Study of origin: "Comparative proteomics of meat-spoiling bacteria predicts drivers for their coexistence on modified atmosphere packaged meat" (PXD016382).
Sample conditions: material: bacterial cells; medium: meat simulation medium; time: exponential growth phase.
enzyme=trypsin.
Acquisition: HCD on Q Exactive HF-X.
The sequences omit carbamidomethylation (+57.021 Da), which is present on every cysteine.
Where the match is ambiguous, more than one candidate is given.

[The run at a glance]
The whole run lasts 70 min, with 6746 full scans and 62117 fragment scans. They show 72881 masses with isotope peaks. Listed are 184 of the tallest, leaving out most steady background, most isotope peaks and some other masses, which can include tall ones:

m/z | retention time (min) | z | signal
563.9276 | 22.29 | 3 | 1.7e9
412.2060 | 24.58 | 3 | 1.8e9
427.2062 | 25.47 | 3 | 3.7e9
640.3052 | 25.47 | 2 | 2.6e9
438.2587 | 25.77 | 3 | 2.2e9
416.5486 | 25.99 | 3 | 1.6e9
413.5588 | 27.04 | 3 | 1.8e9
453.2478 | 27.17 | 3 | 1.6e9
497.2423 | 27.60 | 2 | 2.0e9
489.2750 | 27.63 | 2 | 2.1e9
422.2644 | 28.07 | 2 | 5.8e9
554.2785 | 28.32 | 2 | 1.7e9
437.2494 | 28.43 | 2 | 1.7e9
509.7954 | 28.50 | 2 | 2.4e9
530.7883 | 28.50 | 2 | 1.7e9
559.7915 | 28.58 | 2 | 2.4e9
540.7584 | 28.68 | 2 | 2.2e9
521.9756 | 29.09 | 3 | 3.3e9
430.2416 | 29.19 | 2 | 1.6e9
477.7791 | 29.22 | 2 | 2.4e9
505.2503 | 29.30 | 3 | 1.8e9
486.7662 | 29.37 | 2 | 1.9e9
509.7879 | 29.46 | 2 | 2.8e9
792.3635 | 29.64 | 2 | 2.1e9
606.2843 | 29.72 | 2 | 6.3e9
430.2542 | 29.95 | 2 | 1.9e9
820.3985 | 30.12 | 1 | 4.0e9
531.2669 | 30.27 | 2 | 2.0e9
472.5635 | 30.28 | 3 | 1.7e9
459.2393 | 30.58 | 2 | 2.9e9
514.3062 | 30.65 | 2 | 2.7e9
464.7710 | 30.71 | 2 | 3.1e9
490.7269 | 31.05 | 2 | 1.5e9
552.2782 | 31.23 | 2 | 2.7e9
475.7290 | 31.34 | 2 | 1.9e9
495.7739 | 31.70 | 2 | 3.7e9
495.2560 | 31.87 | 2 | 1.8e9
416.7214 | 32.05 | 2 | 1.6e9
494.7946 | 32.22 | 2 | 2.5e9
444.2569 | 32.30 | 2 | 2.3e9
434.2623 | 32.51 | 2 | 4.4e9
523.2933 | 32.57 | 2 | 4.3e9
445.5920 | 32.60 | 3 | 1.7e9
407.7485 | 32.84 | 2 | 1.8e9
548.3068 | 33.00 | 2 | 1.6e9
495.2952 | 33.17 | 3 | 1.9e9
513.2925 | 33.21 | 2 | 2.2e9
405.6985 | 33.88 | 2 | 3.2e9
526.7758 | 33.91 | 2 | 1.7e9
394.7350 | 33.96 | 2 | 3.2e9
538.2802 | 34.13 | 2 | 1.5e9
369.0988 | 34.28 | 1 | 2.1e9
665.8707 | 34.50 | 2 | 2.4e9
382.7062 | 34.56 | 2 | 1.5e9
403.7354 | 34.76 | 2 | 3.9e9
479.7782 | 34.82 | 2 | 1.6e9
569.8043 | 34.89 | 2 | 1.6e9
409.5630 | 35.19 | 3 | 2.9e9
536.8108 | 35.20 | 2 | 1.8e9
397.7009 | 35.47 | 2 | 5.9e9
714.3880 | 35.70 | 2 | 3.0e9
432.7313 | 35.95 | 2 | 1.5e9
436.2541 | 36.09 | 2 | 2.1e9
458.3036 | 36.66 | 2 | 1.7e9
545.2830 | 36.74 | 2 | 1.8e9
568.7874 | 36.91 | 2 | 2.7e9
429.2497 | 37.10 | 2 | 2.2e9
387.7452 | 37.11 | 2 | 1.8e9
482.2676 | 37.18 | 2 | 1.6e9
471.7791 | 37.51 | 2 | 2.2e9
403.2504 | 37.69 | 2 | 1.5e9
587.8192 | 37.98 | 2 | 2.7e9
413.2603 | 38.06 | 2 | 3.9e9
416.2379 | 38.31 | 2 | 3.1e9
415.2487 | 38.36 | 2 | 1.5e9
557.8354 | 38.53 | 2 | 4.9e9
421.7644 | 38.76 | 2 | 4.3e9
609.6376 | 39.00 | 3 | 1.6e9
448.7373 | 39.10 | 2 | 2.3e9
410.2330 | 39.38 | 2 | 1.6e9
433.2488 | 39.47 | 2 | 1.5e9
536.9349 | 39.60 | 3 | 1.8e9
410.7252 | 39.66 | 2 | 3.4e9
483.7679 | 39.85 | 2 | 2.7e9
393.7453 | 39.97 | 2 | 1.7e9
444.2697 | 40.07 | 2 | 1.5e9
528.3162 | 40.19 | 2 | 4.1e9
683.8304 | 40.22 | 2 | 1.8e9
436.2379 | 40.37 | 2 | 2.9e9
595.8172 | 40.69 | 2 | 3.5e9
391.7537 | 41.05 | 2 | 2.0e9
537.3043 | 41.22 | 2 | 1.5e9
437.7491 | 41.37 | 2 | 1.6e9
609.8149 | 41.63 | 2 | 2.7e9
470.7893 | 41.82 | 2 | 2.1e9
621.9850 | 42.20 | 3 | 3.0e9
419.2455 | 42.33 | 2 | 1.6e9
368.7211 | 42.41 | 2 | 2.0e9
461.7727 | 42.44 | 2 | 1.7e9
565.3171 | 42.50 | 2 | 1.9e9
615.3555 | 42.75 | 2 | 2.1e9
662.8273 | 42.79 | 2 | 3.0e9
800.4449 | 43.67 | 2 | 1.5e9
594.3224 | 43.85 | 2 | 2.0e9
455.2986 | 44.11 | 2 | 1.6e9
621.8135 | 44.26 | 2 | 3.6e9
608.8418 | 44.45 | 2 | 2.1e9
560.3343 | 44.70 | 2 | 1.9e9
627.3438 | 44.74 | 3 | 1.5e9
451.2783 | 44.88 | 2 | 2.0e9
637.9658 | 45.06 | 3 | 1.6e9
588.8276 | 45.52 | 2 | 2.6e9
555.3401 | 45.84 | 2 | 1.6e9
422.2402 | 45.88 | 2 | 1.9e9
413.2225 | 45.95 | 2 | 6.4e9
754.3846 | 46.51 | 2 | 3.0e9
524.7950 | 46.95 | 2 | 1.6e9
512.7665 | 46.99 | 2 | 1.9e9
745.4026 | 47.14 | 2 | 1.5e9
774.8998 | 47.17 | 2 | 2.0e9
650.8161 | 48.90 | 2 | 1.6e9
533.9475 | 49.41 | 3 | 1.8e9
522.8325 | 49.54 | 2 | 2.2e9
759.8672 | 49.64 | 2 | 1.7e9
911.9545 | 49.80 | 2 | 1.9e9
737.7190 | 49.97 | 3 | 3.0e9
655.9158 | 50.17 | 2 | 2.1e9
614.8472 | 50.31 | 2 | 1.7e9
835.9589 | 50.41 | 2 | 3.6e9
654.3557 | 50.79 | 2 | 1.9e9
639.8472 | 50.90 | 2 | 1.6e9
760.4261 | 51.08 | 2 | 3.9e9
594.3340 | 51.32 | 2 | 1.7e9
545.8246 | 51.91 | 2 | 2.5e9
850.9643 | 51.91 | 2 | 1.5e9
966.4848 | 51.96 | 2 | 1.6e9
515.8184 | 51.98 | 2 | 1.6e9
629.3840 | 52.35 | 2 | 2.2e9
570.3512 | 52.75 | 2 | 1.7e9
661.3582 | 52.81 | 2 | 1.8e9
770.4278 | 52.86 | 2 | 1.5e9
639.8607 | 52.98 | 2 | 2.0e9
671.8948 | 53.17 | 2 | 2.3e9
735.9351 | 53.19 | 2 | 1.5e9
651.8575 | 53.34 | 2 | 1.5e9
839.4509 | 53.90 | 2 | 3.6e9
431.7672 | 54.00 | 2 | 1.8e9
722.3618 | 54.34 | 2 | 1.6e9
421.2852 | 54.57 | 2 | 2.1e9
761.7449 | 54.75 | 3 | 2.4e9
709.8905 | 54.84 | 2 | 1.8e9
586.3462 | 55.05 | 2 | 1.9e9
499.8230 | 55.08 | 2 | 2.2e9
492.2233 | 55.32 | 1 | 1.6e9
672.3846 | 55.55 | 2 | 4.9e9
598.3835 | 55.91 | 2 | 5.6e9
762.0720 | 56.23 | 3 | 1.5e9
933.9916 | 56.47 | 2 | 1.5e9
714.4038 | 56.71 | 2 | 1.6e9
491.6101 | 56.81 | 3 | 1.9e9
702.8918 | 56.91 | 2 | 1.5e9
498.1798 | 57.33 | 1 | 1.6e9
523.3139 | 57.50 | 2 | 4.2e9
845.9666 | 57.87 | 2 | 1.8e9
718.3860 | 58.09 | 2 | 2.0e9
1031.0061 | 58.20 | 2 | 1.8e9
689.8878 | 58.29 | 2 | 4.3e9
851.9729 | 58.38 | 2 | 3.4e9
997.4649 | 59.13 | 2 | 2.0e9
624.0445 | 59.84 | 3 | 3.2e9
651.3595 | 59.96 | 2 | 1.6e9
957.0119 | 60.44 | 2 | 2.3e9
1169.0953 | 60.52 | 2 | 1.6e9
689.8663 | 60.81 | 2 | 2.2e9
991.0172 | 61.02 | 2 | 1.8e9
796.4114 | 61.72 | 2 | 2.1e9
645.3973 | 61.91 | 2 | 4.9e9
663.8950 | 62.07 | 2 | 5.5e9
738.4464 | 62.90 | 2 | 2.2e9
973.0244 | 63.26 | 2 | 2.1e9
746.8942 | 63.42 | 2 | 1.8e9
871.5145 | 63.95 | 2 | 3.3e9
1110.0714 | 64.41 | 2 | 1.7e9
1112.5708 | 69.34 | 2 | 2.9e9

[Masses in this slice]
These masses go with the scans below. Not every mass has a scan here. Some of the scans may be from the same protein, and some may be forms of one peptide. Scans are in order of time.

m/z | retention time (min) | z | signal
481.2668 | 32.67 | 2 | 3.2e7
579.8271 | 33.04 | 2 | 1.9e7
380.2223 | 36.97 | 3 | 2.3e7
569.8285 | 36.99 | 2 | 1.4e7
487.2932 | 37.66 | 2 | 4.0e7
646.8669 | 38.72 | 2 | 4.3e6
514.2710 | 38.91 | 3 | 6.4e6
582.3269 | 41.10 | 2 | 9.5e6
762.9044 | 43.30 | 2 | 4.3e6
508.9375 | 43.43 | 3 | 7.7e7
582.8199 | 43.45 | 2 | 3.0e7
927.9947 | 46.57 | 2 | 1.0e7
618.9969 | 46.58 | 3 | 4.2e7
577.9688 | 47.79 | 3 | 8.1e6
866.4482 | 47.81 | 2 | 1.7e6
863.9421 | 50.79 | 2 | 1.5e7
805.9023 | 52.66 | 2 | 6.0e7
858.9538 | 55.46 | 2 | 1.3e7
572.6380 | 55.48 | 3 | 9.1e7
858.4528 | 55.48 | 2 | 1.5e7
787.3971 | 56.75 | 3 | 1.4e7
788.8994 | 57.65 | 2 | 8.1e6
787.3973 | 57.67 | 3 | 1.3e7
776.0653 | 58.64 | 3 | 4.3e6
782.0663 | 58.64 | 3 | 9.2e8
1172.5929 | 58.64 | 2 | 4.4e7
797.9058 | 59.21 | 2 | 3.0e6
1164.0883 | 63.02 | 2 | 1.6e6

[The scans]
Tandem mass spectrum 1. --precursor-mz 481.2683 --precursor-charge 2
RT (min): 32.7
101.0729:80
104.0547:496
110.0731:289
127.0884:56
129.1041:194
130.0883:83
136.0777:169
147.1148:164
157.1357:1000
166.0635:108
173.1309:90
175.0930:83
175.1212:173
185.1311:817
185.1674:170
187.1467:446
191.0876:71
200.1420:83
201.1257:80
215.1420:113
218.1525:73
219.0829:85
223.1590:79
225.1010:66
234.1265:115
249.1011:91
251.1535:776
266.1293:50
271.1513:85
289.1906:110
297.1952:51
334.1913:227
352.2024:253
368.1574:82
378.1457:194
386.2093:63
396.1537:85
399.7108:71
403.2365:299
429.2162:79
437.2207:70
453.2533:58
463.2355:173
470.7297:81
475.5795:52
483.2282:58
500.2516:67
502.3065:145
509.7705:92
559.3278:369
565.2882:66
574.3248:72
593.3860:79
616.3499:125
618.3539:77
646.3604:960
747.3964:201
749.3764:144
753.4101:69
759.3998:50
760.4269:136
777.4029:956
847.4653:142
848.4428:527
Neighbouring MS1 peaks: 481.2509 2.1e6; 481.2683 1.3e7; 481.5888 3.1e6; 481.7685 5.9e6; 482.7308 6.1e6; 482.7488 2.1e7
Peptide: LAMSGVNAAK - confident, 99%
Explained peaks: 147.1148 = y1 | 218.1525 = y2 | 289.1906 = y3 | 403.2365 = y4 | 502.3065 = y5 | 559.3278 = y6 | 646.3604 = y7 | 777.4029 = y8 | 848.4428 = y9 | 185.1311 = b2 | 129.1041 = y1-H2O | 130.0883 = y1-NH3 | 200.1420 = y2-H2O | 201.1257 = y2-NH3 | 386.2093 = y4-NH3 | 759.3998 = y8-H2O | 157.1357 = a2 | 191.0876 = MS-CO internal | 219.0829 = MS internal | 104.0547 = immonium M

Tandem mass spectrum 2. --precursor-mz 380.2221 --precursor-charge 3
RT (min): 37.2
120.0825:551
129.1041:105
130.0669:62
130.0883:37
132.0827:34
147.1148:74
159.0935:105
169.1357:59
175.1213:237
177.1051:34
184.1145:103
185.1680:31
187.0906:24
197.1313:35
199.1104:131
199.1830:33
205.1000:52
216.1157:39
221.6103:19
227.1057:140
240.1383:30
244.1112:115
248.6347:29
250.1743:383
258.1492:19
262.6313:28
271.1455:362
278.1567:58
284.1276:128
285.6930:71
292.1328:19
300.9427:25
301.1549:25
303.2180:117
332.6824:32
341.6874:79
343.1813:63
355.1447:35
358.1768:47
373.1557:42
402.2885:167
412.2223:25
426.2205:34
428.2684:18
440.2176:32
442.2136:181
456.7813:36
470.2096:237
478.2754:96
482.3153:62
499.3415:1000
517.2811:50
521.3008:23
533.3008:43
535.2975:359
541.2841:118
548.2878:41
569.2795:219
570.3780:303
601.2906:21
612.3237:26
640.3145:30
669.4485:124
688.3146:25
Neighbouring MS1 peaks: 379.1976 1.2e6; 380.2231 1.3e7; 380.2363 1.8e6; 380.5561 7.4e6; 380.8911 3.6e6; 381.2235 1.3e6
Peptide: PEGWVAPVKR - confident, 99%
Explained peaks: 175.1213 = y1 | 303.2180 = y2 | 402.2885 = y3 | 499.3415 = y4 | 250.1743 = y4++ | 570.3780 = y5 | 285.6930 = y5++ | 669.4485 = y6 | 428.2684 = y7++ | 456.7813 = y8++ | 521.3008 = y9++ | 227.1057 = b2 | 284.1276 = b3 | 470.2096 = b4 | 569.2795 = b5 | 640.3145 = b6 | 482.3153 = y4-NH3 | 199.1104 = a2 | 442.2136 = a4 | 541.2841 = a5 | 612.3237 = a6 | 169.1357 = PV-CO internal | 197.1313 = PV internal | 216.1157 = GW-CO internal | 244.1112 = GW internal | 343.1813 = GWV internal | 355.1447 = EGW-H2O internal | 373.1557 = EGW internal | 159.0935 = immonium W

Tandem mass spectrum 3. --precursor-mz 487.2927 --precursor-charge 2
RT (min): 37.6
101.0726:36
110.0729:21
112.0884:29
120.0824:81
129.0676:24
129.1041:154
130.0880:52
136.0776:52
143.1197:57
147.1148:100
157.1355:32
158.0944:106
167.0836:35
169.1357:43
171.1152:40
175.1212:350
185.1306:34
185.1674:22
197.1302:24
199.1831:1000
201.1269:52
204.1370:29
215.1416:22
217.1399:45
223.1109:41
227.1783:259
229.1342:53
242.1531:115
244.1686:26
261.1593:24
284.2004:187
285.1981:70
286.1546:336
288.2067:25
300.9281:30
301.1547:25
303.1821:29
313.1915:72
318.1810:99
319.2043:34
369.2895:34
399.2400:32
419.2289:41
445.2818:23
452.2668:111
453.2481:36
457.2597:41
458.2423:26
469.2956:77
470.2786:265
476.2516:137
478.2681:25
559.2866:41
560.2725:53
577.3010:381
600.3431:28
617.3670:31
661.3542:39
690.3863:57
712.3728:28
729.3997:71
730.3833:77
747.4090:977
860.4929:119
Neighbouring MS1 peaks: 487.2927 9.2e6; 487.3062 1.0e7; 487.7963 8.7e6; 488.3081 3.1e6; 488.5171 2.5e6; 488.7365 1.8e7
Peptide: IIGITGTNGK - confident, 99%
Explained peaks: 147.1148 = y1 | 204.1370 = y2 | 318.1810 = y3 | 419.2289 = y4 | 476.2516 = y5 | 577.3010 = y6 | 690.3863 = y7 | 747.4090 = y8 | 860.4929 = y9 | 227.1783 = b2 | 284.2004 = b3 | 129.1041 = y1-H2O | 130.0880 = y1-NH3 | 301.1547 = y3-NH3 | 458.2423 = y5-H2O | 559.2866 = y6-H2O | 560.2725 = y6-NH3 | 729.3997 = y8-H2O | 730.3833 = y8-NH3 | 199.1831 = a2 | 143.1197 = IG-CO internal | 171.1152 = IG internal | 197.1302 = IT-H2O internal | 215.1416 = IT internal

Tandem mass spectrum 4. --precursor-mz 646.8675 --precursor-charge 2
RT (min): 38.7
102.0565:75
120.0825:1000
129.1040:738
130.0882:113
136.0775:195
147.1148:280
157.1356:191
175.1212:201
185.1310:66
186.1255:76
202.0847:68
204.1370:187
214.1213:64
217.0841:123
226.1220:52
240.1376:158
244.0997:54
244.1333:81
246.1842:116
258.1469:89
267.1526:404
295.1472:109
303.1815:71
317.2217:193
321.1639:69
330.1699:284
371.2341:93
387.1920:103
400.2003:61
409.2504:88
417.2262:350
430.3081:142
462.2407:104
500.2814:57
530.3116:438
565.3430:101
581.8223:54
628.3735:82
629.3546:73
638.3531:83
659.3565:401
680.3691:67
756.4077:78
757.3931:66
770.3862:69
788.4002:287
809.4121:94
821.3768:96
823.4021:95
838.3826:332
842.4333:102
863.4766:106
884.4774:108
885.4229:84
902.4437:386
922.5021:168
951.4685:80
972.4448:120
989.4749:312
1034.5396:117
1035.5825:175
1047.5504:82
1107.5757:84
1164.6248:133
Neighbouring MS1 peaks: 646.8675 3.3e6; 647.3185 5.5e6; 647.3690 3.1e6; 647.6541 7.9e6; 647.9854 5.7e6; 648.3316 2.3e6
Peptide: KEILEN(+0.98)GVYVK - confident, 99%
Explained peaks: 147.1148 = y1 | 246.1842 = y2 | 409.2504 = y3 | 565.3430 = y5 | 680.3691 = y6 | 809.4121 = y7 | 922.5021 = y8 | 1035.5825 = y9 | 1164.6248 = y10 | 258.1469 = b2 | 371.2341 = b3 | 884.4774 = b8 | 1047.5504 = b9 | 129.1040 = y1-H2O | 130.0882 = y1-NH3 | 240.1376 = b2-H2O | 638.3531 = precursor-NH3++ | 102.0565 = immonium E | 136.0775 = immonium Y

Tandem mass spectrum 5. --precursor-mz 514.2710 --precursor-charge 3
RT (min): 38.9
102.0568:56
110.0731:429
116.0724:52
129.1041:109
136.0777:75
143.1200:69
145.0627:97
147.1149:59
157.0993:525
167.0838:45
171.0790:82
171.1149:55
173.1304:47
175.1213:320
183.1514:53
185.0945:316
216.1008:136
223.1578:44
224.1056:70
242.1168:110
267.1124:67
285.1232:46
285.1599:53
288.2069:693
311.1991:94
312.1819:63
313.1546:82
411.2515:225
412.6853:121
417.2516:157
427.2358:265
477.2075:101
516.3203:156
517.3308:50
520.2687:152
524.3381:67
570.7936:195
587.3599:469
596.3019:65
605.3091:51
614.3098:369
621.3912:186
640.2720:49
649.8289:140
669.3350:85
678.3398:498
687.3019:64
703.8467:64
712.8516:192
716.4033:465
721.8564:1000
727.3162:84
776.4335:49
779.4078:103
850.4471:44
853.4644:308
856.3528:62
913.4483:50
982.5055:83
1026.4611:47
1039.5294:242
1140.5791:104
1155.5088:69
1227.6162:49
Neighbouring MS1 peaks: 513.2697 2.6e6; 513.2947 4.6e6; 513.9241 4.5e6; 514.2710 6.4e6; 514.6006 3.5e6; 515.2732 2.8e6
Peptide: NPGIM(+15.99)YNNPIVHR - fairly confident, 85%; something unlisted - doubtful, 15%
Explained peaks: 175.1213 = y1 | 312.1819 = y2 | 411.2515 = y3 | 524.3381 = y4 | 621.3912 = y5 | 311.1991 = y5++ | 110.0731 = immonium H | 136.0777 = immonium Y

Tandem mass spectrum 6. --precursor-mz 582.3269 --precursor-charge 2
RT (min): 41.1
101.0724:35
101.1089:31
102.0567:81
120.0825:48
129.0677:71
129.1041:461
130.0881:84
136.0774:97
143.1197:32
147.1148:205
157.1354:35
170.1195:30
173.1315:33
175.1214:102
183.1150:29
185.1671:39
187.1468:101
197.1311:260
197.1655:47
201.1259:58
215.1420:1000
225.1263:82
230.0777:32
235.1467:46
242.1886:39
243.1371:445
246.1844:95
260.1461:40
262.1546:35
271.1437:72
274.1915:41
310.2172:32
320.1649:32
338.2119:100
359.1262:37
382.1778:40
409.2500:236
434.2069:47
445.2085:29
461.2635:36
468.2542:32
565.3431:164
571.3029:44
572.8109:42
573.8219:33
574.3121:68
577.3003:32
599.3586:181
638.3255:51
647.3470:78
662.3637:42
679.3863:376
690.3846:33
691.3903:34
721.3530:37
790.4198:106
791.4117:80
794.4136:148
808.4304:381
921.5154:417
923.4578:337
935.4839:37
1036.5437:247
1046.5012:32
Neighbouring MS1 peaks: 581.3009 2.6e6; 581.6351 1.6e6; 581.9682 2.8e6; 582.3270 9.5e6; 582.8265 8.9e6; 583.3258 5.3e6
Against scan 4, this peptide measures about 129.08 Da lighter. The peaks in common include scan 4's y1, y2, y3 and y5.
Peptide: EILENGVYVK - confident, 99%
Explained peaks: 147.1148 = y1 | 246.1844 = y2 | 409.2500 = y3 | 565.3431 = y5 | 679.3863 = y6 | 808.4304 = y7 | 921.5154 = y8 | 461.2635 = y8++ | 243.1371 = b2 | 129.1041 = y1-H2O | 130.0881 = y1-NH3 | 662.3637 = y6-NH3 | 790.4198 = y7-H2O | 225.1263 = b2-H2O | 338.2119 = b3-H2O | 638.3255 = b6-H2O | 102.0567 = a1 | 215.1420 = a2 | 271.1437 = NGV internal | 320.1649 = GVY internal | 434.2069 = NGVY internal | 101.1089 = immonium K | 136.0774 = immonium Y

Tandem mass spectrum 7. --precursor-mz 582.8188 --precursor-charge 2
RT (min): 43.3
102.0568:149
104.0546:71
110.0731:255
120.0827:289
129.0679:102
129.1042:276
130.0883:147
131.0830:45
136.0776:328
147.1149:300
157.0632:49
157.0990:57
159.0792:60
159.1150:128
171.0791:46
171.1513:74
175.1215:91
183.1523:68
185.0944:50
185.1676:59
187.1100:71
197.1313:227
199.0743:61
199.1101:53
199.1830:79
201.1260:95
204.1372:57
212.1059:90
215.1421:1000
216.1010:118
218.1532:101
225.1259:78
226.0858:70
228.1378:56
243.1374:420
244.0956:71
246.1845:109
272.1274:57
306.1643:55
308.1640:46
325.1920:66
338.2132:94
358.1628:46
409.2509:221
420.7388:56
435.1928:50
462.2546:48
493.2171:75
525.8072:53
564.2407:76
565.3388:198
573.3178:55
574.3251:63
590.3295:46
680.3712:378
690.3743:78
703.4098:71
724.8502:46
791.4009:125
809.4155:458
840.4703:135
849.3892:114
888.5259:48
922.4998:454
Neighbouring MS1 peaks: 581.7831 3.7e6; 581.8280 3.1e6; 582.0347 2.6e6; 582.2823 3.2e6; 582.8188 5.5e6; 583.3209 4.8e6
Compared with scan 6, this peptide measures about 0.98 Da heavier. The peaks in common include that scan's b2, y1, y2, y3 and y5. Shifted by that mass: scan 6's y6 to 680.3712, y7 to 809.4155, y8 to 922.4998.
Peptide: EILEN(+0.98)GVYVK - confident, 99%
Explained peaks: 147.1149 = y1 | 246.1845 = y2 | 409.2509 = y3 | 565.3388 = y5 | 680.3712 = y6 | 809.4155 = y7 | 922.4998 = y8 | 243.1374 = b2 | 129.1042 = y1-H2O | 130.0883 = y1-NH3 | 791.4009 = y7-H2O | 225.1259 = b2-H2O | 338.2132 = b3-H2O | 102.0568 = a1 | 215.1421 = a2 | 157.0990 = GV internal | 272.1274 = N(+0.98)GV internal | 435.1928 = N(+0.98)GVY internal | 136.0776 = immonium Y

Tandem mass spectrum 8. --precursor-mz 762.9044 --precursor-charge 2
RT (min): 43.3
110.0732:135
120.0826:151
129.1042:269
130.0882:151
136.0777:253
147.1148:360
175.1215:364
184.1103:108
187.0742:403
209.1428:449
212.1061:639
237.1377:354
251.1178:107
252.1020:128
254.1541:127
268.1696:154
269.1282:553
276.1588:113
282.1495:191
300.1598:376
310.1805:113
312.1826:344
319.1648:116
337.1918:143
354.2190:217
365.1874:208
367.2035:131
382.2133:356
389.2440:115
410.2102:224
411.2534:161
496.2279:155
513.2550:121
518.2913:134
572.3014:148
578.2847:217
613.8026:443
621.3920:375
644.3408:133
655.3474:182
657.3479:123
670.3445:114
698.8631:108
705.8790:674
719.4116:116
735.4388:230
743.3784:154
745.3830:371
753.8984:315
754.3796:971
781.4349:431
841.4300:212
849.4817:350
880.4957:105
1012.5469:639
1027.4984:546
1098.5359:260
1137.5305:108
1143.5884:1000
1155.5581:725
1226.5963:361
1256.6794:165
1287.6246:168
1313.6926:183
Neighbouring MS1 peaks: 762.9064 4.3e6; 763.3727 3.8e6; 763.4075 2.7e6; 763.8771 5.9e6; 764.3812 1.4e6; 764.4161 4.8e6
Relative to scan 5, this peptide measures about 16.00 Da lighter. Recurring here: scan 5's y1, y2, y3 and y5.
Peptide: NPGIMYNNPIVHR - confident, 99%
Explained peaks: 175.1215 = y1 | 312.1826 = y2 | 411.2534 = y3 | 621.3920 = y5 | 735.4388 = y6 | 849.4817 = y7 | 1012.5469 = y8 | 1143.5884 = y9 | 572.3014 = y9++ | 1256.6794 = y10 | 1313.6926 = y11 | 657.3479 = y11++ | 705.8790 = y12++ | 212.1061 = b2 | 269.1282 = b3 | 382.2133 = b4 | 513.2550 = b5 | 251.1178 = b3-H2O | 252.1020 = b3-NH3 | 365.1874 = b4-NH3 | 496.2279 = b5-NH3 | 184.1103 = a2 | 354.2190 = a4 | 753.8984 = precursor-H2O++ | 209.1428 = VH-CO internal | 237.1377 = VH internal | 268.1696 = PGI internal | 110.0732 = immonium H | 136.0777 = immonium Y
Probable second peptide in the scan: EGLAGAGEWHELEK/2 at m/z 763.38, with 147.1148 = y1 | 187.0742 = b2 | 276.1588 = y2 | 300.1598 = b3 | 389.2440 = y3 | 518.2913 = y4 | 655.3474 = y5 | 841.4300 = y6 | 1027.4984 = y8 | 1098.5359 = y9 | 1155.5581 = y10 | 1226.5963 = y11

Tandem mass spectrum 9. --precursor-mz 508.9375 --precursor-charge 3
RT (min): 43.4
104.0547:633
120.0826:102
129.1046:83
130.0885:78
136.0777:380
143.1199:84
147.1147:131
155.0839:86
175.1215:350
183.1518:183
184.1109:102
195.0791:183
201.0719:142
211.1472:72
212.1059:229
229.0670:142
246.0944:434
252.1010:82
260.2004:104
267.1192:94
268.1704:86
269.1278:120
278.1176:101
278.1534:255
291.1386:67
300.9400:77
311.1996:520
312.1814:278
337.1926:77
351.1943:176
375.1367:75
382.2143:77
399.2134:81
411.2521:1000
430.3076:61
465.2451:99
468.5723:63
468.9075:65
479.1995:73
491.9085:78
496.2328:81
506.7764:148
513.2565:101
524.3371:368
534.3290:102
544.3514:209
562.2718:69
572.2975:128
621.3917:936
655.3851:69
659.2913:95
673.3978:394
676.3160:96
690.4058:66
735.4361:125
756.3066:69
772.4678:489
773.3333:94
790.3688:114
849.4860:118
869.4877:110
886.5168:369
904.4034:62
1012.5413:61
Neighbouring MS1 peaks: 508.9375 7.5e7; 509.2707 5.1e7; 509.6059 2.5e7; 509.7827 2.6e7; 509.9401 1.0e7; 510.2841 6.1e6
The same neutral mass as scan 8, in a different charge state and at about the same time. The peaks in common include that scan's y1, y2, y3, y5, y6, y7, y8 and y9++.
Peptide: NPGIMYNNPIVHR - confident, 99%
Explained peaks: 175.1215 = y1 | 312.1814 = y2 | 411.2521 = y3 | 524.3371 = y4 | 621.3917 = y5 | 311.1996 = y5++ | 735.4361 = y6 | 849.4860 = y7 | 1012.5413 = y8 | 506.7764 = y8++ | 572.2975 = y9++ | 212.1059 = b2 | 269.1278 = b3 | 382.2143 = b4 | 513.2565 = b5 | 676.3160 = b6 | 790.3688 = b7 | 904.4034 = b8 | 195.0791 = b2-NH3 | 252.1010 = b3-NH3 | 496.2328 = b5-NH3 | 659.2913 = b6-NH3 | 773.3333 = b7-NH3 | 184.1109 = a2 | 155.0839 = PG internal | 183.1518 = PI-CO internal | 211.1472 = PI internal | 268.1704 = PGI internal | 278.1176 = YN internal | 399.2134 = PGIM internal | 104.0547 = immonium M | 136.0777 = immonium Y
Probable second peptide in the scan: MNVENGLLK/2 at m/z 509.28, with 147.1147 = y1 | 246.0944 = b2 | 260.2004 = y2 | 430.3076 = y4 | 544.3514 = y5 | 673.3978 = y6 | 772.4678 = y7 | 886.5168 = y8

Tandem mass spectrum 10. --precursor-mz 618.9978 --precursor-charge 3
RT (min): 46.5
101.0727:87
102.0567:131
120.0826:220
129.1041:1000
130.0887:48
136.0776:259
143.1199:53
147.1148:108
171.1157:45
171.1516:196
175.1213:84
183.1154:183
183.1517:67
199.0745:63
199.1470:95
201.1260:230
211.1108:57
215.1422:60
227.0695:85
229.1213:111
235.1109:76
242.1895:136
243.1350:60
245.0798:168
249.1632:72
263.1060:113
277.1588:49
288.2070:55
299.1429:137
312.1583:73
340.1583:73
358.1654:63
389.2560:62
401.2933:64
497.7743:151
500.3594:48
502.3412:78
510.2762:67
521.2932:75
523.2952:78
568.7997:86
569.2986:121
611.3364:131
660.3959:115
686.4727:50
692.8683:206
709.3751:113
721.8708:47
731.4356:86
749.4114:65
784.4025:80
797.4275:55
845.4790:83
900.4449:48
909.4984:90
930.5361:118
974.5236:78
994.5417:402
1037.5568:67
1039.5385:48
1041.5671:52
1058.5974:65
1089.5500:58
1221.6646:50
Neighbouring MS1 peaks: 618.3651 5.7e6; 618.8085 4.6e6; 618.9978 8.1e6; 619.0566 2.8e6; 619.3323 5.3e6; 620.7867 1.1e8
Peptide: EDIIYYQDEAILNKK - confident, 99%
Explained peaks: 147.1148 = y1 | 389.2560 = y3 | 502.3412 = y4 | 930.5361 = y8 | 1058.5974 = y9 | 1221.6646 = y10 | 611.3364 = y10++ | 692.8683 = y11++ | 749.4114 = y12++ | 245.0798 = b2 | 358.1654 = b3 | 129.1041 = y1-H2O | 130.0887 = y1-NH3 | 1041.5671 = y9-NH3 | 521.2932 = y9-NH3++ | 227.0695 = b2-H2O | 340.1583 = b3-H2O | 102.0567 = a1 | 101.0727 = immonium Q | 136.0776 = immonium Y
Probable second peptide in the scan: FDENACVIIR/2 at m/z 618.81, with 175.1213 = y1 | 263.1060 = b2 | 288.2070 = y2 | 401.2933 = y3 | 500.3594 = y4 | 660.3959 = y5 | 731.4356 = y6 | 845.4790 = y7 | 974.5236 = y8 | 1089.5500 = y9

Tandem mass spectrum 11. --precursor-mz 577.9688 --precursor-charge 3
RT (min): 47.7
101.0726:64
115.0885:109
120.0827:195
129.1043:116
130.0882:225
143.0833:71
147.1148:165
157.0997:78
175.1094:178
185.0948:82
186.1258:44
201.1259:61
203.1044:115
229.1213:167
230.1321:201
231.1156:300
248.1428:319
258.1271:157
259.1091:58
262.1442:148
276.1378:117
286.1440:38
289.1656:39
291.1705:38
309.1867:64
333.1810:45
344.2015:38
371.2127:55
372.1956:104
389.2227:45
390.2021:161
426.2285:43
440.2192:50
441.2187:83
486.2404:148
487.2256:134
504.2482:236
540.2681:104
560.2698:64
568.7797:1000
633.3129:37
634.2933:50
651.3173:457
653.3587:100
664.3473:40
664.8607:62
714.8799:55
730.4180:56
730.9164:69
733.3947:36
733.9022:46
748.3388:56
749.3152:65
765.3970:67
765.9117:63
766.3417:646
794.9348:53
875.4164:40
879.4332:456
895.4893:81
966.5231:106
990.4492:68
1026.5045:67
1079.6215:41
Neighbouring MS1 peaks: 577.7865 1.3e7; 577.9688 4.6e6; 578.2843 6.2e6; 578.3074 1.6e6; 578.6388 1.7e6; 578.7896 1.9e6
Peptide: TTTTTM(+15.99)IAEILNHNR - fairly confident, 90%
Explained peaks: 289.1656 = y2 | 426.2285 = y3 | 540.2681 = y4 | 653.3587 = y5 | 895.4893 = y7 | 966.5231 = y8 | 1079.6215 = y9 | 664.3473 = y11++ | 714.8799 = y12++ | 765.3970 = y13++ | 203.1044 = b2 | 185.0948 = b2-H2O | 286.1440 = b3-H2O | 175.1094 = a2
Probable second peptide in the scan: QFLDFNGADK/2 at m/z 577.79, with 147.1148 = y1 | 262.1442 = y2 | 276.1378 = b2 | 333.1810 = y3 | 389.2227 = b3 | 390.2021 = y4 | 504.2482 = b4 | 651.3173 = b5 | 766.3417 = y7 | 879.4332 = y8 | 1026.5045 = y9

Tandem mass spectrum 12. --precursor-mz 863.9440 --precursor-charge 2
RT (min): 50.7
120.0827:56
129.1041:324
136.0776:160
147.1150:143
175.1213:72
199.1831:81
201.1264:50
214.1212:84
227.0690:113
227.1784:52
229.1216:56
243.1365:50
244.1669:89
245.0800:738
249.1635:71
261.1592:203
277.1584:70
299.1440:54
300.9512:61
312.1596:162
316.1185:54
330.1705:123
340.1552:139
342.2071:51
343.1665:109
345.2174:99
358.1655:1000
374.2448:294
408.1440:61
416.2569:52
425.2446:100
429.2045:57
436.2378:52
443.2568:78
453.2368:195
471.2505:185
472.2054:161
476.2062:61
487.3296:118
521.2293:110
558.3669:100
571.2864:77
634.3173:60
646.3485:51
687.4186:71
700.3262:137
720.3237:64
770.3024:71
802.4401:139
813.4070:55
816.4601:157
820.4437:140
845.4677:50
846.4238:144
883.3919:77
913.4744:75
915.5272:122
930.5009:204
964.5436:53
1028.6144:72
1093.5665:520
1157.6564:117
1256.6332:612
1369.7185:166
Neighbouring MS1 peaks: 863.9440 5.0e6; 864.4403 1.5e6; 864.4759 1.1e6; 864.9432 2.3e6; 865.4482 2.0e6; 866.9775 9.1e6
Compared with scan 10, the neutral mass is about 128.10 Da lighter. The peaks in common include that scan's b2, b3 and y1. Moved by the same mass: that scan's y3 to 261.1592 (y2 here), y4 to 374.2448 (y3 here), y8 to 802.4401 (y7 here), y9 to 930.5009 (y8 here), y10 to 1093.5665 (y9 here).
Peptide: EDIIYYQDEAILNK - confident, 99%
Explained peaks: 147.1150 = y1 | 261.1592 = y2 | 374.2448 = y3 | 487.3296 = y4 | 558.3669 = y5 | 687.4186 = y6 | 802.4401 = y7 | 930.5009 = y8 | 1093.5665 = y9 | 1256.6332 = y10 | 1369.7185 = y11 | 245.0800 = b2 | 358.1655 = b3 | 471.2505 = b4 | 634.3173 = b5 | 129.1041 = y1-H2O | 913.4744 = y8-NH3 | 227.0690 = b2-H2O | 340.1552 = b3-H2O | 453.2368 = b4-H2O | 330.1705 = a3 | 443.2568 = a4 | 199.1831 = II-CO internal | 201.1264 = DI-CO internal | 227.1784 = II internal | 229.1216 = DI internal | 249.1635 = IY-CO internal | 277.1584 = IY internal | 316.1185 = DEA internal | 342.2071 = DII internal | 429.2045 = DEAI internal | 136.0776 = immonium Y

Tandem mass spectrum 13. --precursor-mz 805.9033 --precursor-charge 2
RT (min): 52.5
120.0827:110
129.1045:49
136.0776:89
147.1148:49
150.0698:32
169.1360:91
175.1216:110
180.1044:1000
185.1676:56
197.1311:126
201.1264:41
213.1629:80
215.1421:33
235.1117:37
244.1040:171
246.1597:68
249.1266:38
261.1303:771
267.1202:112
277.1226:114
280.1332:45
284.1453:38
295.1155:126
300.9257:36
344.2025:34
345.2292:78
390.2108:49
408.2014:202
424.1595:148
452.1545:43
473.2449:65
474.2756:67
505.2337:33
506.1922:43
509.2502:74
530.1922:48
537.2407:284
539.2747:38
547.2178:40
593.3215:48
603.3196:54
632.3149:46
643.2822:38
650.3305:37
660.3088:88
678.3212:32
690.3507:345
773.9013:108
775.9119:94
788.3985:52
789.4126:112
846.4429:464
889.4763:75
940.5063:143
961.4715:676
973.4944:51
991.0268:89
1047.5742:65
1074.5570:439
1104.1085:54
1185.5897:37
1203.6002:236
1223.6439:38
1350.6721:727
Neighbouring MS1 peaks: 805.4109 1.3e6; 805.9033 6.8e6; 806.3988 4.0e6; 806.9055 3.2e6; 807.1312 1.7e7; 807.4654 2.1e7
Peptide: IM(+15.99)FEIDGVSEEVAR - confident, 99%
Explained peaks: 175.1216 = y1 | 246.1597 = y2 | 345.2292 = y3 | 474.2756 = y4 | 603.3196 = y5 | 690.3507 = y6 | 846.4429 = y8 | 961.4715 = y9 | 1074.5570 = y10 | 1203.6002 = y11 | 1350.6721 = y12 | 261.1303 = b2 | 408.2014 = b3 | 537.2407 = b4 | 650.3305 = b5 | 1185.5897 = y11-H2O | 197.1311 = b2-CH4SO | 344.2025 = b3-CH4SO | 473.2449 = b4-CH4SO | 632.3149 = b5-H2O | 509.2502 = a4 | 773.9013 = precursor-CH4SO++ | 249.1266 = FE-CO internal | 267.1202 = M(+15.99)F-CO internal | 277.1226 = FE internal | 295.1155 = M(+15.99)F internal | 390.2108 = FEI internal | 424.1595 = M(+15.99)FE internal | 505.2337 = FEID internal | 120.0827 = immonium F

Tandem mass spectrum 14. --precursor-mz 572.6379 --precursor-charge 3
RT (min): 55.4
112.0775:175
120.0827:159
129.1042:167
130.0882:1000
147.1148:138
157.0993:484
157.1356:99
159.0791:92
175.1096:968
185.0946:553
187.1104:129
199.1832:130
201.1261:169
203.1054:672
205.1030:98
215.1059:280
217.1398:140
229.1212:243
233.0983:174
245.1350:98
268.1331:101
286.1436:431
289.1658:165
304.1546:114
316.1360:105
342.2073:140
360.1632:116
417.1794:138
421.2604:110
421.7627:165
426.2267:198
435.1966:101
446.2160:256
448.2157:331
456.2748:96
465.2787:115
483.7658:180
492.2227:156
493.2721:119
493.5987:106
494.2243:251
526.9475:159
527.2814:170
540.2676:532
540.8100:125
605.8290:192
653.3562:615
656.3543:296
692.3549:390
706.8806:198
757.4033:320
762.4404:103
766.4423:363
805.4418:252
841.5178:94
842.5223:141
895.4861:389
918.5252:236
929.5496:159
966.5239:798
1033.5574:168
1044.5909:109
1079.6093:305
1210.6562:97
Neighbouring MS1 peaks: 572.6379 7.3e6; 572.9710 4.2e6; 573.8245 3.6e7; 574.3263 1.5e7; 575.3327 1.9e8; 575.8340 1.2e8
Compared with scan 11, the neutral mass is about 15.99 Da lighter. Recurring here: that scan's b2, y2, y3, y4, y5, y7, y8 and y9. Moved by the same mass, divided by the ion's charge: that scan's y11++ to 656.3543, y12++ to 706.8806, y13++ to 757.4033.
Peptide: TTTTTMIAEILNHNR - confident, 99%
Explained peaks: 289.1658 = y2 | 426.2267 = y3 | 540.2676 = y4 | 653.3562 = y5 | 766.4423 = y6 | 895.4861 = y7 | 966.5239 = y8 | 483.7658 = y8++ | 1079.6093 = y9 | 1210.6562 = y10 | 605.8290 = y10++ | 656.3543 = y11++ | 706.8806 = y12++ | 757.4033 = y13++ | 203.1054 = b2 | 304.1546 = b3 | 205.1030 = y3-NH3++ | 185.0946 = b2-H2O | 286.1436 = b3-H2O | 175.1096 = a2 | 217.1398 = MI-CO internal | 233.0983 = TM internal | 245.1350 = MI internal | 435.1966 = TTTM internal

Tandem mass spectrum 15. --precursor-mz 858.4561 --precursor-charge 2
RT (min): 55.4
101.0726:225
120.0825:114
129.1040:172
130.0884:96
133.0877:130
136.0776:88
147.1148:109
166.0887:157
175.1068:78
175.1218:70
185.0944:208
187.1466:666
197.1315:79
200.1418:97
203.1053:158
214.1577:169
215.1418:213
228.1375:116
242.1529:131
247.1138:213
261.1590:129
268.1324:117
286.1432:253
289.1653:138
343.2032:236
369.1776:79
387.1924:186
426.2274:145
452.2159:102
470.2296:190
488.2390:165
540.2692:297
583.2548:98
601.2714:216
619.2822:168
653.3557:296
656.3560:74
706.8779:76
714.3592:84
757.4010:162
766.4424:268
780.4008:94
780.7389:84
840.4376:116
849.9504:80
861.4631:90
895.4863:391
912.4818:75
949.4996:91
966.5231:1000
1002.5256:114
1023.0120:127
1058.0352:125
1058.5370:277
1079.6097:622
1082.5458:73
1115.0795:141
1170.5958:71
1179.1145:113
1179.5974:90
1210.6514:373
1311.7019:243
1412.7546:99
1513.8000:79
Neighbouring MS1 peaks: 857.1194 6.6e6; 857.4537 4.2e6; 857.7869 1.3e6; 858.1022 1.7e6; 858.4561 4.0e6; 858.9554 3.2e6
Same neutral mass as scan 14, at another charge and at about the same time. Shared peaks include scan 14's y6, y7, y8, y9, y10, y11++, y12++ and y13++.
Peptide: TTTTTMIAEILNHNR - confident, 99%
Explained peaks: 175.1218 = y1 | 289.1653 = y2 | 426.2274 = y3 | 540.2692 = y4 | 653.3557 = y5 | 766.4424 = y6 | 895.4863 = y7 | 966.5231 = y8 | 1079.6097 = y9 | 1210.6514 = y10 | 1311.7019 = y11 | 656.3560 = y11++ | 1412.7546 = y12 | 706.8779 = y12++ | 1513.8000 = y13 | 757.4010 = y13++ | 203.1053 = b2 | 949.4996 = y8-NH3 | 185.0944 = b2-H2O | 286.1432 = b3-H2O | 387.1924 = b4-H2O | 488.2390 = b5-H2O | 619.2822 = b6-H2O | 200.1418 = LN-CO internal | 228.1375 = LN internal

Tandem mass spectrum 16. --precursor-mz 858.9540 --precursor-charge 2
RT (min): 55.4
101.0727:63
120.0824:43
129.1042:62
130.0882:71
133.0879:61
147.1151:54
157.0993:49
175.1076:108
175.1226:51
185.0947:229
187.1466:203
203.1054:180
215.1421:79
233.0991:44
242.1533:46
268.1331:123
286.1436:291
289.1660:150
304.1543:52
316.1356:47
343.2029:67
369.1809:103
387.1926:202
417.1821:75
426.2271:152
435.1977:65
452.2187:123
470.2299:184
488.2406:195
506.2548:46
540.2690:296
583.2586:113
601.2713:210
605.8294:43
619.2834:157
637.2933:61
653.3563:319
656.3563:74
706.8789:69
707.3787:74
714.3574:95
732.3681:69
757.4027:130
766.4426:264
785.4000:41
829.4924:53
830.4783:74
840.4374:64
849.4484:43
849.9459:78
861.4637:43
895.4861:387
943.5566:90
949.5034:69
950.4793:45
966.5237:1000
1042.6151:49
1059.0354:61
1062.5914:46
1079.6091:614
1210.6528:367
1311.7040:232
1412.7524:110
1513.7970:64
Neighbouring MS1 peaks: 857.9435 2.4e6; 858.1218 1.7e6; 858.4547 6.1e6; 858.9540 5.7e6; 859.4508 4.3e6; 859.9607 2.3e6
Peptide: TTTTTMIAEILNHNR at M+1 - confident, 99%
Explained peaks: 175.1226 = y1 | 289.1660 = y2 | 426.2271 = y3 | 540.2690 = y4 | 653.3563 = y5 | 766.4426 = y6 | 895.4861 = y7 | 966.5237 = y8 | 1079.6091 = y9 | 1210.6528 = y10 | 605.8294 = y10++ | 1311.7040 = y11 | 656.3563 = y11++ | 1412.7524 = y12 | 706.8789 = y12++ | 1513.7970 = y13 | 757.4027 = y13++ | 203.1054 = b2 | 304.1543 = b3 | 506.2548 = b5 | 637.2933 = b6 | 949.5034 = y8-NH3 | 1062.5914 = y9-NH3 | 185.0947 = b2-H2O | 286.1436 = b3-H2O | 387.1926 = b4-H2O | 488.2406 = b5-H2O | 619.2834 = b6-H2O | 732.3681 = b7-H2O | 175.1076 = a2 | 849.4484 = precursor-H2O++ | 849.9459 = precursor-NH3++ | 233.0991 = TM internal | 435.1977 = TTTM internal | 707.3787 = y12++ isotope

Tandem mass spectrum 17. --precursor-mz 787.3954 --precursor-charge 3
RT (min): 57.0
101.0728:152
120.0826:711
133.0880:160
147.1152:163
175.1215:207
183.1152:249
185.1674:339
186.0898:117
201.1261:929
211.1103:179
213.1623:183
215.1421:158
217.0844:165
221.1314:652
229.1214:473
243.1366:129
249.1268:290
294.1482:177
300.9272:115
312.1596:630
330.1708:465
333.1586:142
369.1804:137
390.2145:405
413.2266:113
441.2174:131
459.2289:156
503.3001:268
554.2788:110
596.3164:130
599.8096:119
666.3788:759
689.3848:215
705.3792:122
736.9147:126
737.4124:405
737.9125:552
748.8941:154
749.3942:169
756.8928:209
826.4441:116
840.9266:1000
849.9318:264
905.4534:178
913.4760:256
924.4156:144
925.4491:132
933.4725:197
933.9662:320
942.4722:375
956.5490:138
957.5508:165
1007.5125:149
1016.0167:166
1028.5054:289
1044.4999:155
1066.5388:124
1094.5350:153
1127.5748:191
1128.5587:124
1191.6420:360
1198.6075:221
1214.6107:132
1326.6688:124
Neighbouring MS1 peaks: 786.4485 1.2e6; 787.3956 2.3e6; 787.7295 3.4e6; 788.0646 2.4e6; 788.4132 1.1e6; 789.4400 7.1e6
Peptide: EVTFGQW(+15.99)GLQAVDSHWITNR - leaning, 70%; something unlisted - doubtful, 30%
Explained peaks: 175.1215 = y1 | 390.2145 = y3 | 503.3001 = y4 | 689.3848 = y5 | 826.4441 = y6 | 913.4760 = y7 | 1028.5054 = y8 | 1127.5748 = y9 | 1198.6075 = y10 | 599.8096 = y10++ | 1326.6688 = y11 | 748.8941 = y13++ | 849.9318 = y14++ | 942.4722 = y16++ | 1016.0167 = y17++ | 1066.5388 = y18++ | 229.1214 = b2 | 330.1708 = b3 | 840.9266 = y14-H2O++ | 905.4534 = y15-NH3++ | 933.4725 = y16-H2O++ | 933.9662 = y16-NH3++ | 211.1103 = b2-H2O | 312.1596 = b3-H2O | 459.2289 = b4-H2O | 201.1261 = a2 | 186.0898 = GQ internal | 215.1421 = IT internal | 221.1314 = TF-CO internal | 249.1268 = TF internal | 333.1586 = FGQ internal | 101.0728 = immonium Q | 120.0826 = immonium F | 749.3942 = y13++ isotope

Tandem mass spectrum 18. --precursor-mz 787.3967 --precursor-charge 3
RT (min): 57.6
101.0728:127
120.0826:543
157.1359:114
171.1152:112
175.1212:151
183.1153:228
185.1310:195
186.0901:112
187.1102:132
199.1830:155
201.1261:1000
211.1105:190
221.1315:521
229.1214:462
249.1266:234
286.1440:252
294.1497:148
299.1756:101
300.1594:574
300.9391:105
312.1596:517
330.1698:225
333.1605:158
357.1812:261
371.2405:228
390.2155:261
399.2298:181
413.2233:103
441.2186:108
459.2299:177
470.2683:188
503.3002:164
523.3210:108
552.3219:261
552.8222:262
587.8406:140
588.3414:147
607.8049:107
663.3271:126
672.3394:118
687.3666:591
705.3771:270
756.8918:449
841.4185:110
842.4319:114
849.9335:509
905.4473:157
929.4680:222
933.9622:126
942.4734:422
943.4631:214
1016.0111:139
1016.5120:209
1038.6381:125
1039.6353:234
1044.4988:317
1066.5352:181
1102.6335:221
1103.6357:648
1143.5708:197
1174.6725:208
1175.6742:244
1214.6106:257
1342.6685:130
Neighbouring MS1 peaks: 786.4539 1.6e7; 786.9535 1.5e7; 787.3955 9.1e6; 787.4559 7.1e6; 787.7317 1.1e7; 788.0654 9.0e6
Peptide: EVTFGQWGLQAVDSHW(+15.99)ITNR - fairly confident, 90%
Explained peaks: 175.1212 = y1 | 390.2155 = y3 | 503.3002 = y4 | 705.3771 = y5 | 842.4319 = y6 | 929.4680 = y7 | 1044.4988 = y8 | 1143.5708 = y9 | 1214.6106 = y10 | 607.8049 = y10++ | 1342.6685 = y11 | 756.8918 = y13++ | 849.9335 = y14++ | 942.4734 = y16++ | 1016.0111 = y17++ | 1066.5352 = y18++ | 229.1214 = b2 | 330.1698 = b3 | 687.3666 = y5-H2O | 663.3271 = y11-NH3++ | 841.4185 = y14-NH3++ | 905.4473 = y15-NH3++ | 933.9622 = y16-NH3++ | 211.1105 = b2-H2O | 312.1596 = b3-H2O | 459.2299 = b4-H2O | 201.1261 = a2 | 171.1152 = GL internal | 186.0901 = GQ internal | 221.1315 = TF-CO internal | 249.1266 = TF internal | 286.1440 = AVD internal | 299.1756 = GLQ internal | 333.1605 = FGQ internal | 101.0728 = immonium Q | 120.0826 = immonium F | 1016.5120 = y17++ isotope

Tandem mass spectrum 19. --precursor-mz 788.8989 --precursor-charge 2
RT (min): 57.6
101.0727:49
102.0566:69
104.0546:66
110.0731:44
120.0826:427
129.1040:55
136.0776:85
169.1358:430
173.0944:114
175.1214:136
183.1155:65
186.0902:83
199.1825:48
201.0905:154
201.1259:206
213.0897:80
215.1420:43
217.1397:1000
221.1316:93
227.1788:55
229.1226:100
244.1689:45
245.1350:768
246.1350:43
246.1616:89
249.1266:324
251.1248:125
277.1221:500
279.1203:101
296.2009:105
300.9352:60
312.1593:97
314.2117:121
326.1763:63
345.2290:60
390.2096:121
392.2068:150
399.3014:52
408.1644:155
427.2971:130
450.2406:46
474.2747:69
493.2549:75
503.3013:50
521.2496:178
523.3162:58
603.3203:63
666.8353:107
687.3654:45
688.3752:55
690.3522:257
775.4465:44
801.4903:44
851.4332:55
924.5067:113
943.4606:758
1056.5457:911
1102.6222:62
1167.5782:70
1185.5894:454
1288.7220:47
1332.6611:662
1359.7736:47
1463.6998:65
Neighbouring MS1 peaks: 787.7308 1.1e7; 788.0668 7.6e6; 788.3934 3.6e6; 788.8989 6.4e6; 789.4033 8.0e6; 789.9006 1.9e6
Against scan 13, the neutral mass is about 34.01 Da lighter. Recurring here: that scan's y1, y2, y3, y4, y5 and y6.
Peptide: IMFEID(-18.01)GVSEEVAR - fairly confident, 85%; something unlisted - doubtful, 15%
Explained peaks: 175.1214 = y1 | 246.1616 = y2 | 345.2290 = y3 | 474.2747 = y4 | 603.3203 = y5 | 690.3522 = y6 | 943.4606 = y9 | 1056.5457 = y10 | 1185.5894 = y11 | 1332.6611 = y12 | 666.8353 = y12++ | 1463.6998 = y13 | 245.1350 = b2 | 392.2068 = b3 | 521.2496 = b4 | 1167.5782 = y11-H2O | 217.1397 = a2 | 493.2549 = a4 | 201.1259 = EV-CO internal | 229.1226 = EV internal | 249.1266 = FE-CO internal | 251.1248 = MF-CO internal | 277.1221 = FE internal | 279.1203 = MF internal | 390.2096 = FEI internal | 408.1644 = MFE internal | 102.0566 = immonium E | 104.0546 = immonium M | 120.0826 = immonium F

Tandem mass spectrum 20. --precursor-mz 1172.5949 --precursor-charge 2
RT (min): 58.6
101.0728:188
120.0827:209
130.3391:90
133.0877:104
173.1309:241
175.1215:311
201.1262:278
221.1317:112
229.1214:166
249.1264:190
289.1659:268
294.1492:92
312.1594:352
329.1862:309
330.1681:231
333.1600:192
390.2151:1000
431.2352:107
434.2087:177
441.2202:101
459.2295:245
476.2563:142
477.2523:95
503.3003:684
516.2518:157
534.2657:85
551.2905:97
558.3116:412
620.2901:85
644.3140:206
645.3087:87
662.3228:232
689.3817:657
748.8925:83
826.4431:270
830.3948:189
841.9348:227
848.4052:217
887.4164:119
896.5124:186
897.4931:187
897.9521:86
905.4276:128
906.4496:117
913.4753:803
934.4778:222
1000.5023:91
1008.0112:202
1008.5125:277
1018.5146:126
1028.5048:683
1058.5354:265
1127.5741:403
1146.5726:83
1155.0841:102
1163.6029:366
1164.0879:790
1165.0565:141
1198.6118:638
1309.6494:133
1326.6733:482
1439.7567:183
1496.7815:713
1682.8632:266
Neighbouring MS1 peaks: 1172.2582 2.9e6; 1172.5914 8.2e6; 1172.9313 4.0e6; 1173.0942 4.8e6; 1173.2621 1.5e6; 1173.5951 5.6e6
Against scan 18, this peptide measures about 15.99 Da lighter. Shared peaks include that scan's b2, b3, y1, y3 and y4. Moved by the same mass: that scan's y5 to 689.3817, y6 to 826.4431, y7 to 913.4753, y8 to 1028.5048, y9 to 1127.5741.
Peptide: EVTFGQWGLQAVDSHWITNR - confident, 99%
Explained peaks: 175.1215 = y1 | 289.1659 = y2 | 390.2151 = y3 | 503.3003 = y4 | 689.3817 = y5 | 826.4431 = y6 | 913.4753 = y7 | 1028.5048 = y8 | 1127.5741 = y9 | 1198.6118 = y10 | 1326.6733 = y11 | 1439.7567 = y12 | 1496.7815 = y13 | 748.8925 = y13++ | 1682.8632 = y14 | 841.9348 = y14++ | 934.4778 = y16++ | 1008.0112 = y17++ | 1058.5354 = y18++ | 229.1214 = b2 | 330.1681 = b3 | 534.2657 = b5 | 662.3228 = b6 | 848.4052 = b7 | 905.4276 = b8 | 1018.5146 = b9 | 1146.5726 = b10 | 1309.6494 = y11-NH3 | 312.1594 = b3-H2O | 459.2295 = b4-H2O | 516.2518 = b5-H2O | 644.3140 = b6-H2O | 830.3948 = b7-H2O | 887.4164 = b8-H2O | 1000.5023 = b9-H2O | 201.1262 = a2 | 1164.0879 = precursor-NH3++ | 221.1317 = TF-CO internal | 249.1264 = TF internal | 329.1862 = ITN internal | 333.1600 = FGQ internal | 434.2087 = TFGQ internal | 101.0728 = immonium Q | 120.0827 = immonium F | 1008.5125 = y17++ isotope

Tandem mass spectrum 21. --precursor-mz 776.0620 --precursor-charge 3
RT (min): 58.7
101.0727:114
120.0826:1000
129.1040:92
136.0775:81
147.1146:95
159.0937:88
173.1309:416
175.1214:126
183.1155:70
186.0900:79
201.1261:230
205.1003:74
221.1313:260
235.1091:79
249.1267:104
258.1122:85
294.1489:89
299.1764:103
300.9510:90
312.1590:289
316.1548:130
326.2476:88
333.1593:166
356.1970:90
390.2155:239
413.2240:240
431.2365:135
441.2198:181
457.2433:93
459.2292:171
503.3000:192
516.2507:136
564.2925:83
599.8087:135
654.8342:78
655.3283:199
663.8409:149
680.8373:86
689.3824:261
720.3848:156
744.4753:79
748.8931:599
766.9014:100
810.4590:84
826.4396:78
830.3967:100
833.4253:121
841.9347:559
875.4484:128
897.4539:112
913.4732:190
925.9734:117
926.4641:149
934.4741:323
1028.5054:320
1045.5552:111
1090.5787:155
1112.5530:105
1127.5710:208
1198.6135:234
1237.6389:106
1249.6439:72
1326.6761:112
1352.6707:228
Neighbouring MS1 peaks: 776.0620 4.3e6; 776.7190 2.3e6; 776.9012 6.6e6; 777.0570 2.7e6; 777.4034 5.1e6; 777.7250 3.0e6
Against scan 20, the neutral mass is about 18.01 Da lighter. Recurring here: scan 20's y7, y8, y9, y10, y11, y13++, y14++ and y16++. Shifted by that mass: that scan's b3 to 312.1590, b5 to 516.2507, b7 to 830.3967.
Peptide: (-18.01)-EVTFGQWGLQAVDSHWITNR - leaning, 75%; something unlisted - doubtful, 25%
Explained peaks: 175.1214 = y1 | 390.2155 = y3 | 503.3000 = y4 | 689.3824 = y5 | 826.4396 = y6 | 913.4732 = y7 | 457.2433 = y7++ | 1028.5054 = y8 | 1127.5710 = y9 | 564.2925 = y9++ | 1198.6135 = y10 | 599.8087 = y10++ | 1326.6761 = y11 | 663.8409 = y11++ | 720.3848 = y12++ | 748.8931 = y13++ | 841.9347 = y14++ | 934.4741 = y16++ | 312.1590 = b3 | 459.2292 = b4 | 516.2507 = b5 | 830.3967 = b7 | 654.8342 = y11-H2O++ | 655.3283 = y11-NH3++ | 833.4253 = y14-NH3++ | 897.4539 = y15-NH3++ | 925.9734 = y16-NH3++ | 294.1489 = b3-H2O | 441.2198 = b4-H2O | 183.1155 = a2 | 431.2365 = a4 | 173.1309 = VT-CO internal | 186.0900 = GQ internal | 201.1261 = VT internal | 205.1003 = FG internal | 221.1313 = TF-CO internal | 249.1267 = TF internal | 299.1764 = GLQ internal | 333.1593 = FGQ internal | 101.0727 = immonium Q | 120.0826 = immonium F | 159.0937 = immonium W

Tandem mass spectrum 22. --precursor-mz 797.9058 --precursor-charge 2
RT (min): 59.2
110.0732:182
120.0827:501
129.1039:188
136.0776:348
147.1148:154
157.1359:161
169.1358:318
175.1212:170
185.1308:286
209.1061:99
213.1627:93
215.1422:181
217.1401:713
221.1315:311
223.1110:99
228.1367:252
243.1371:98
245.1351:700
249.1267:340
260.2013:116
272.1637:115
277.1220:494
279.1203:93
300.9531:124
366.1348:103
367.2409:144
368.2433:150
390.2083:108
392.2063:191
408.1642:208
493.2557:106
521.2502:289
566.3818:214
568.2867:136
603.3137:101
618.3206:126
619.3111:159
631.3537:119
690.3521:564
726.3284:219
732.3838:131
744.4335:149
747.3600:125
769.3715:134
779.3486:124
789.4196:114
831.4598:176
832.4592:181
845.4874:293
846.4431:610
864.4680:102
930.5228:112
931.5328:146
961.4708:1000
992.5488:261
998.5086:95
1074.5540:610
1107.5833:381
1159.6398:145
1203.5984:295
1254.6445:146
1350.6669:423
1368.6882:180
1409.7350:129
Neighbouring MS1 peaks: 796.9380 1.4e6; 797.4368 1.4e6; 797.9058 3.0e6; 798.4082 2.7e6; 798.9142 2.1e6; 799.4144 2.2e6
Compared with scan 13, this peptide measures about 15.99 Da lighter. The peaks in common include that scan's y1, y5, y6, y8, y9, y10, y11 and y12. Shifted by that mass: that scan's b2 to 245.1351, b3 to 392.2063, b4 to 521.2502.
Peptide: IMFEIDGVSEEVAR - confident, 99%
Explained peaks: 175.1212 = y1 | 603.3137 = y5 | 690.3521 = y6 | 789.4196 = y7 | 846.4431 = y8 | 961.4708 = y9 | 1074.5540 = y10 | 1203.5984 = y11 | 1350.6669 = y12 | 245.1351 = b2 | 392.2063 = b3 | 521.2502 = b4 | 217.1401 = a2 | 493.2557 = a4 | 215.1422 = EI-CO internal | 243.1371 = EI internal | 249.1267 = FE-CO internal | 277.1220 = FE internal | 279.1203 = MF internal | 390.2083 = FEI internal | 408.1642 = MFE internal | 120.0827 = immonium F
Probable second peptide in the scan: LNNFDFTIEEVVR/2 at m/z 798.42, with 228.1367 = b2 | 631.3537 = y5 | 744.4335 = y6 | 845.4874 = y7 | 992.5488 = y8 | 1107.5833 = y9 | 1254.6445 = y10 | 1368.6882 = y11

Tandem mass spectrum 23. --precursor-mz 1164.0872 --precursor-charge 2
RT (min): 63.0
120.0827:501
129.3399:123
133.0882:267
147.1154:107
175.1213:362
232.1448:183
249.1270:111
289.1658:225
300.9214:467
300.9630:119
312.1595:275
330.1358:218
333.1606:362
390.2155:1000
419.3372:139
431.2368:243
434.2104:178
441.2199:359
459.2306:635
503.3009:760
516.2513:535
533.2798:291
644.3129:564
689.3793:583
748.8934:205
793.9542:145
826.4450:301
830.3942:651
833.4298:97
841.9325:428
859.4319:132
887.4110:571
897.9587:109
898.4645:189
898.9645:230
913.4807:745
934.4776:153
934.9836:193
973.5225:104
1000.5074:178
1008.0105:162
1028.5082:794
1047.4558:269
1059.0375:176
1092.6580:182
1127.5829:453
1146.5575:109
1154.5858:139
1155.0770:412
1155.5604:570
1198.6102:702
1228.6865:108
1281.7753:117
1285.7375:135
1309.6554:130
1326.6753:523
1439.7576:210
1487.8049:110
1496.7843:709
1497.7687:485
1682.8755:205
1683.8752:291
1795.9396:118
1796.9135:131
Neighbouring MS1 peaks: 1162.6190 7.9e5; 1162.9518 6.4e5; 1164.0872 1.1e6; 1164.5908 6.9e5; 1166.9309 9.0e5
Peptide: E(-18.01)VTFGEWGLQAVDSHWITNR - tentative, 55%; EVT(-18.01)FGEWGLQAVDSHWITNR - doubtful, 20%; EVTFGE(-18.01)WGLQAVDSHWITNR - doubtful, 5%; something unlisted - doubtful, 20%
These differ only in where the modification sits.
Explained peaks under the best match: 175.1213 = y1 | 289.1658 = y2 | 390.2155 = y3 | 503.3009 = y4 | 689.3793 = y5 | 826.4450 = y6 | 913.4807 = y7 | 1028.5082 = y8 | 1127.5829 = y9 | 1198.6102 = y10 | 1326.6753 = y11 | 1439.7576 = y12 | 1496.7843 = y13 | 748.8934 = y13++ | 1682.8755 = y14 | 841.9325 = y14++ | 1059.0375 = y18++ | 312.1595 = b3 | 459.2306 = b4 | 516.2513 = b5 | 1309.6554 = y11-NH3 | 833.4298 = y14-NH3++ | 441.2199 = b4-H2O | 431.2368 = a4 | 1155.0770 = precursor-H2O++ | 1155.5604 = precursor-NH3++ | 249.1270 = TF internal | 120.0827 = immonium F | 1683.8752 = y14 isotope

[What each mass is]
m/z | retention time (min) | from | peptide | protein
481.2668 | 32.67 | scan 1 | LAMSGVNAAK | murD
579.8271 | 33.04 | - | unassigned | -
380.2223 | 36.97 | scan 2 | PEGWVAPVKR | rplP
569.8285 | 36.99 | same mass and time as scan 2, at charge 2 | PEGWVAPVKR | rplP
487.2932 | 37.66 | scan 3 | IIGITGTNGK | murD
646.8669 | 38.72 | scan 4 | KEILEN(+0.98)GVYVK | murD
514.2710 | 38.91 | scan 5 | NPGIM(+15.99)YNNPIVHR | murD
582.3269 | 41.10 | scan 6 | EILENGVYVK | murD
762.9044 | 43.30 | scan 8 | NPGIMYNNPIVHR | murD
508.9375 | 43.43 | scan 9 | NPGIMYNNPIVHR | murD
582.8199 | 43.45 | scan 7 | EILEN(+0.98)GVYVK | murD
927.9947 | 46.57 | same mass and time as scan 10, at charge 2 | EDIIYYQDEAILNKK | murD
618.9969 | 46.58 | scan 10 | EDIIYYQDEAILNKK | murD
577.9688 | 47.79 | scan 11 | TTTTTM(+15.99)IAEILNHNR | murD
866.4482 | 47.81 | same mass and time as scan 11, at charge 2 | TTTTTM(+15.99)IAEILNHNR | murD
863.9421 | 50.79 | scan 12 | EDIIYYQDEAILNK | murD
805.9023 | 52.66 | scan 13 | IM(+15.99)FEIDGVSEEVAR | rplP
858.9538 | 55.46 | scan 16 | TTTTTMIAEILNHNR at M+1 | murD
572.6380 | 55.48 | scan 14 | TTTTTMIAEILNHNR | murD
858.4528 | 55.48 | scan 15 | TTTTTMIAEILNHNR | murD
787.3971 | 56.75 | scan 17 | EVTFGQW(+15.99)GLQAVDSHWITNR (uncertain) | rplP, if the peptide is right
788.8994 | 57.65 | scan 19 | IMFEID(-18.01)GVSEEVAR | rplP
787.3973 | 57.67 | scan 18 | EVTFGQWGLQAVDSHW(+15.99)ITNR | rplP
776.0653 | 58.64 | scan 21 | (-18.01)-EVTFGQWGLQAVDSHWITNR (uncertain) | rplP, if the peptide is right
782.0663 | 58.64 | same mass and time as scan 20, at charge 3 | EVTFGQWGLQAVDSHWITNR | rplP
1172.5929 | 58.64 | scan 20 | EVTFGQWGLQAVDSHWITNR | rplP
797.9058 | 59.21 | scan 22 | IMFEIDGVSEEVAR | rplP
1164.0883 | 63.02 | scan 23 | E(-18.01)VTFGEWGLQAVDSHWITNR (site uncertain) | rplP (or a close relative)

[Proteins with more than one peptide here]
- Scans 1, 3, 4, 5, 6, 7, 8, 9, 10, 11, 12, 14, 15 and 16: 8 peptides of UDP-N-acetylmuramoylalanine--D-glutamate ligase (murD, A0A7Z8CWW4). These scans cover residues 17-26, 79-91, 114-138 and 248-273 of its 460 residues.
- Scans 2, 13, 18, 19, 20, 22 and 23: 4 peptides of Large ribosomal subunit protein uL16 (rplP, A0A2R7ZTQ1). These scans cover residues 26-45, 90-99 and 102-115 of its 144 residues. 1 of the peptides could also come from a close relative. Scans 17 and 21 may belong here too.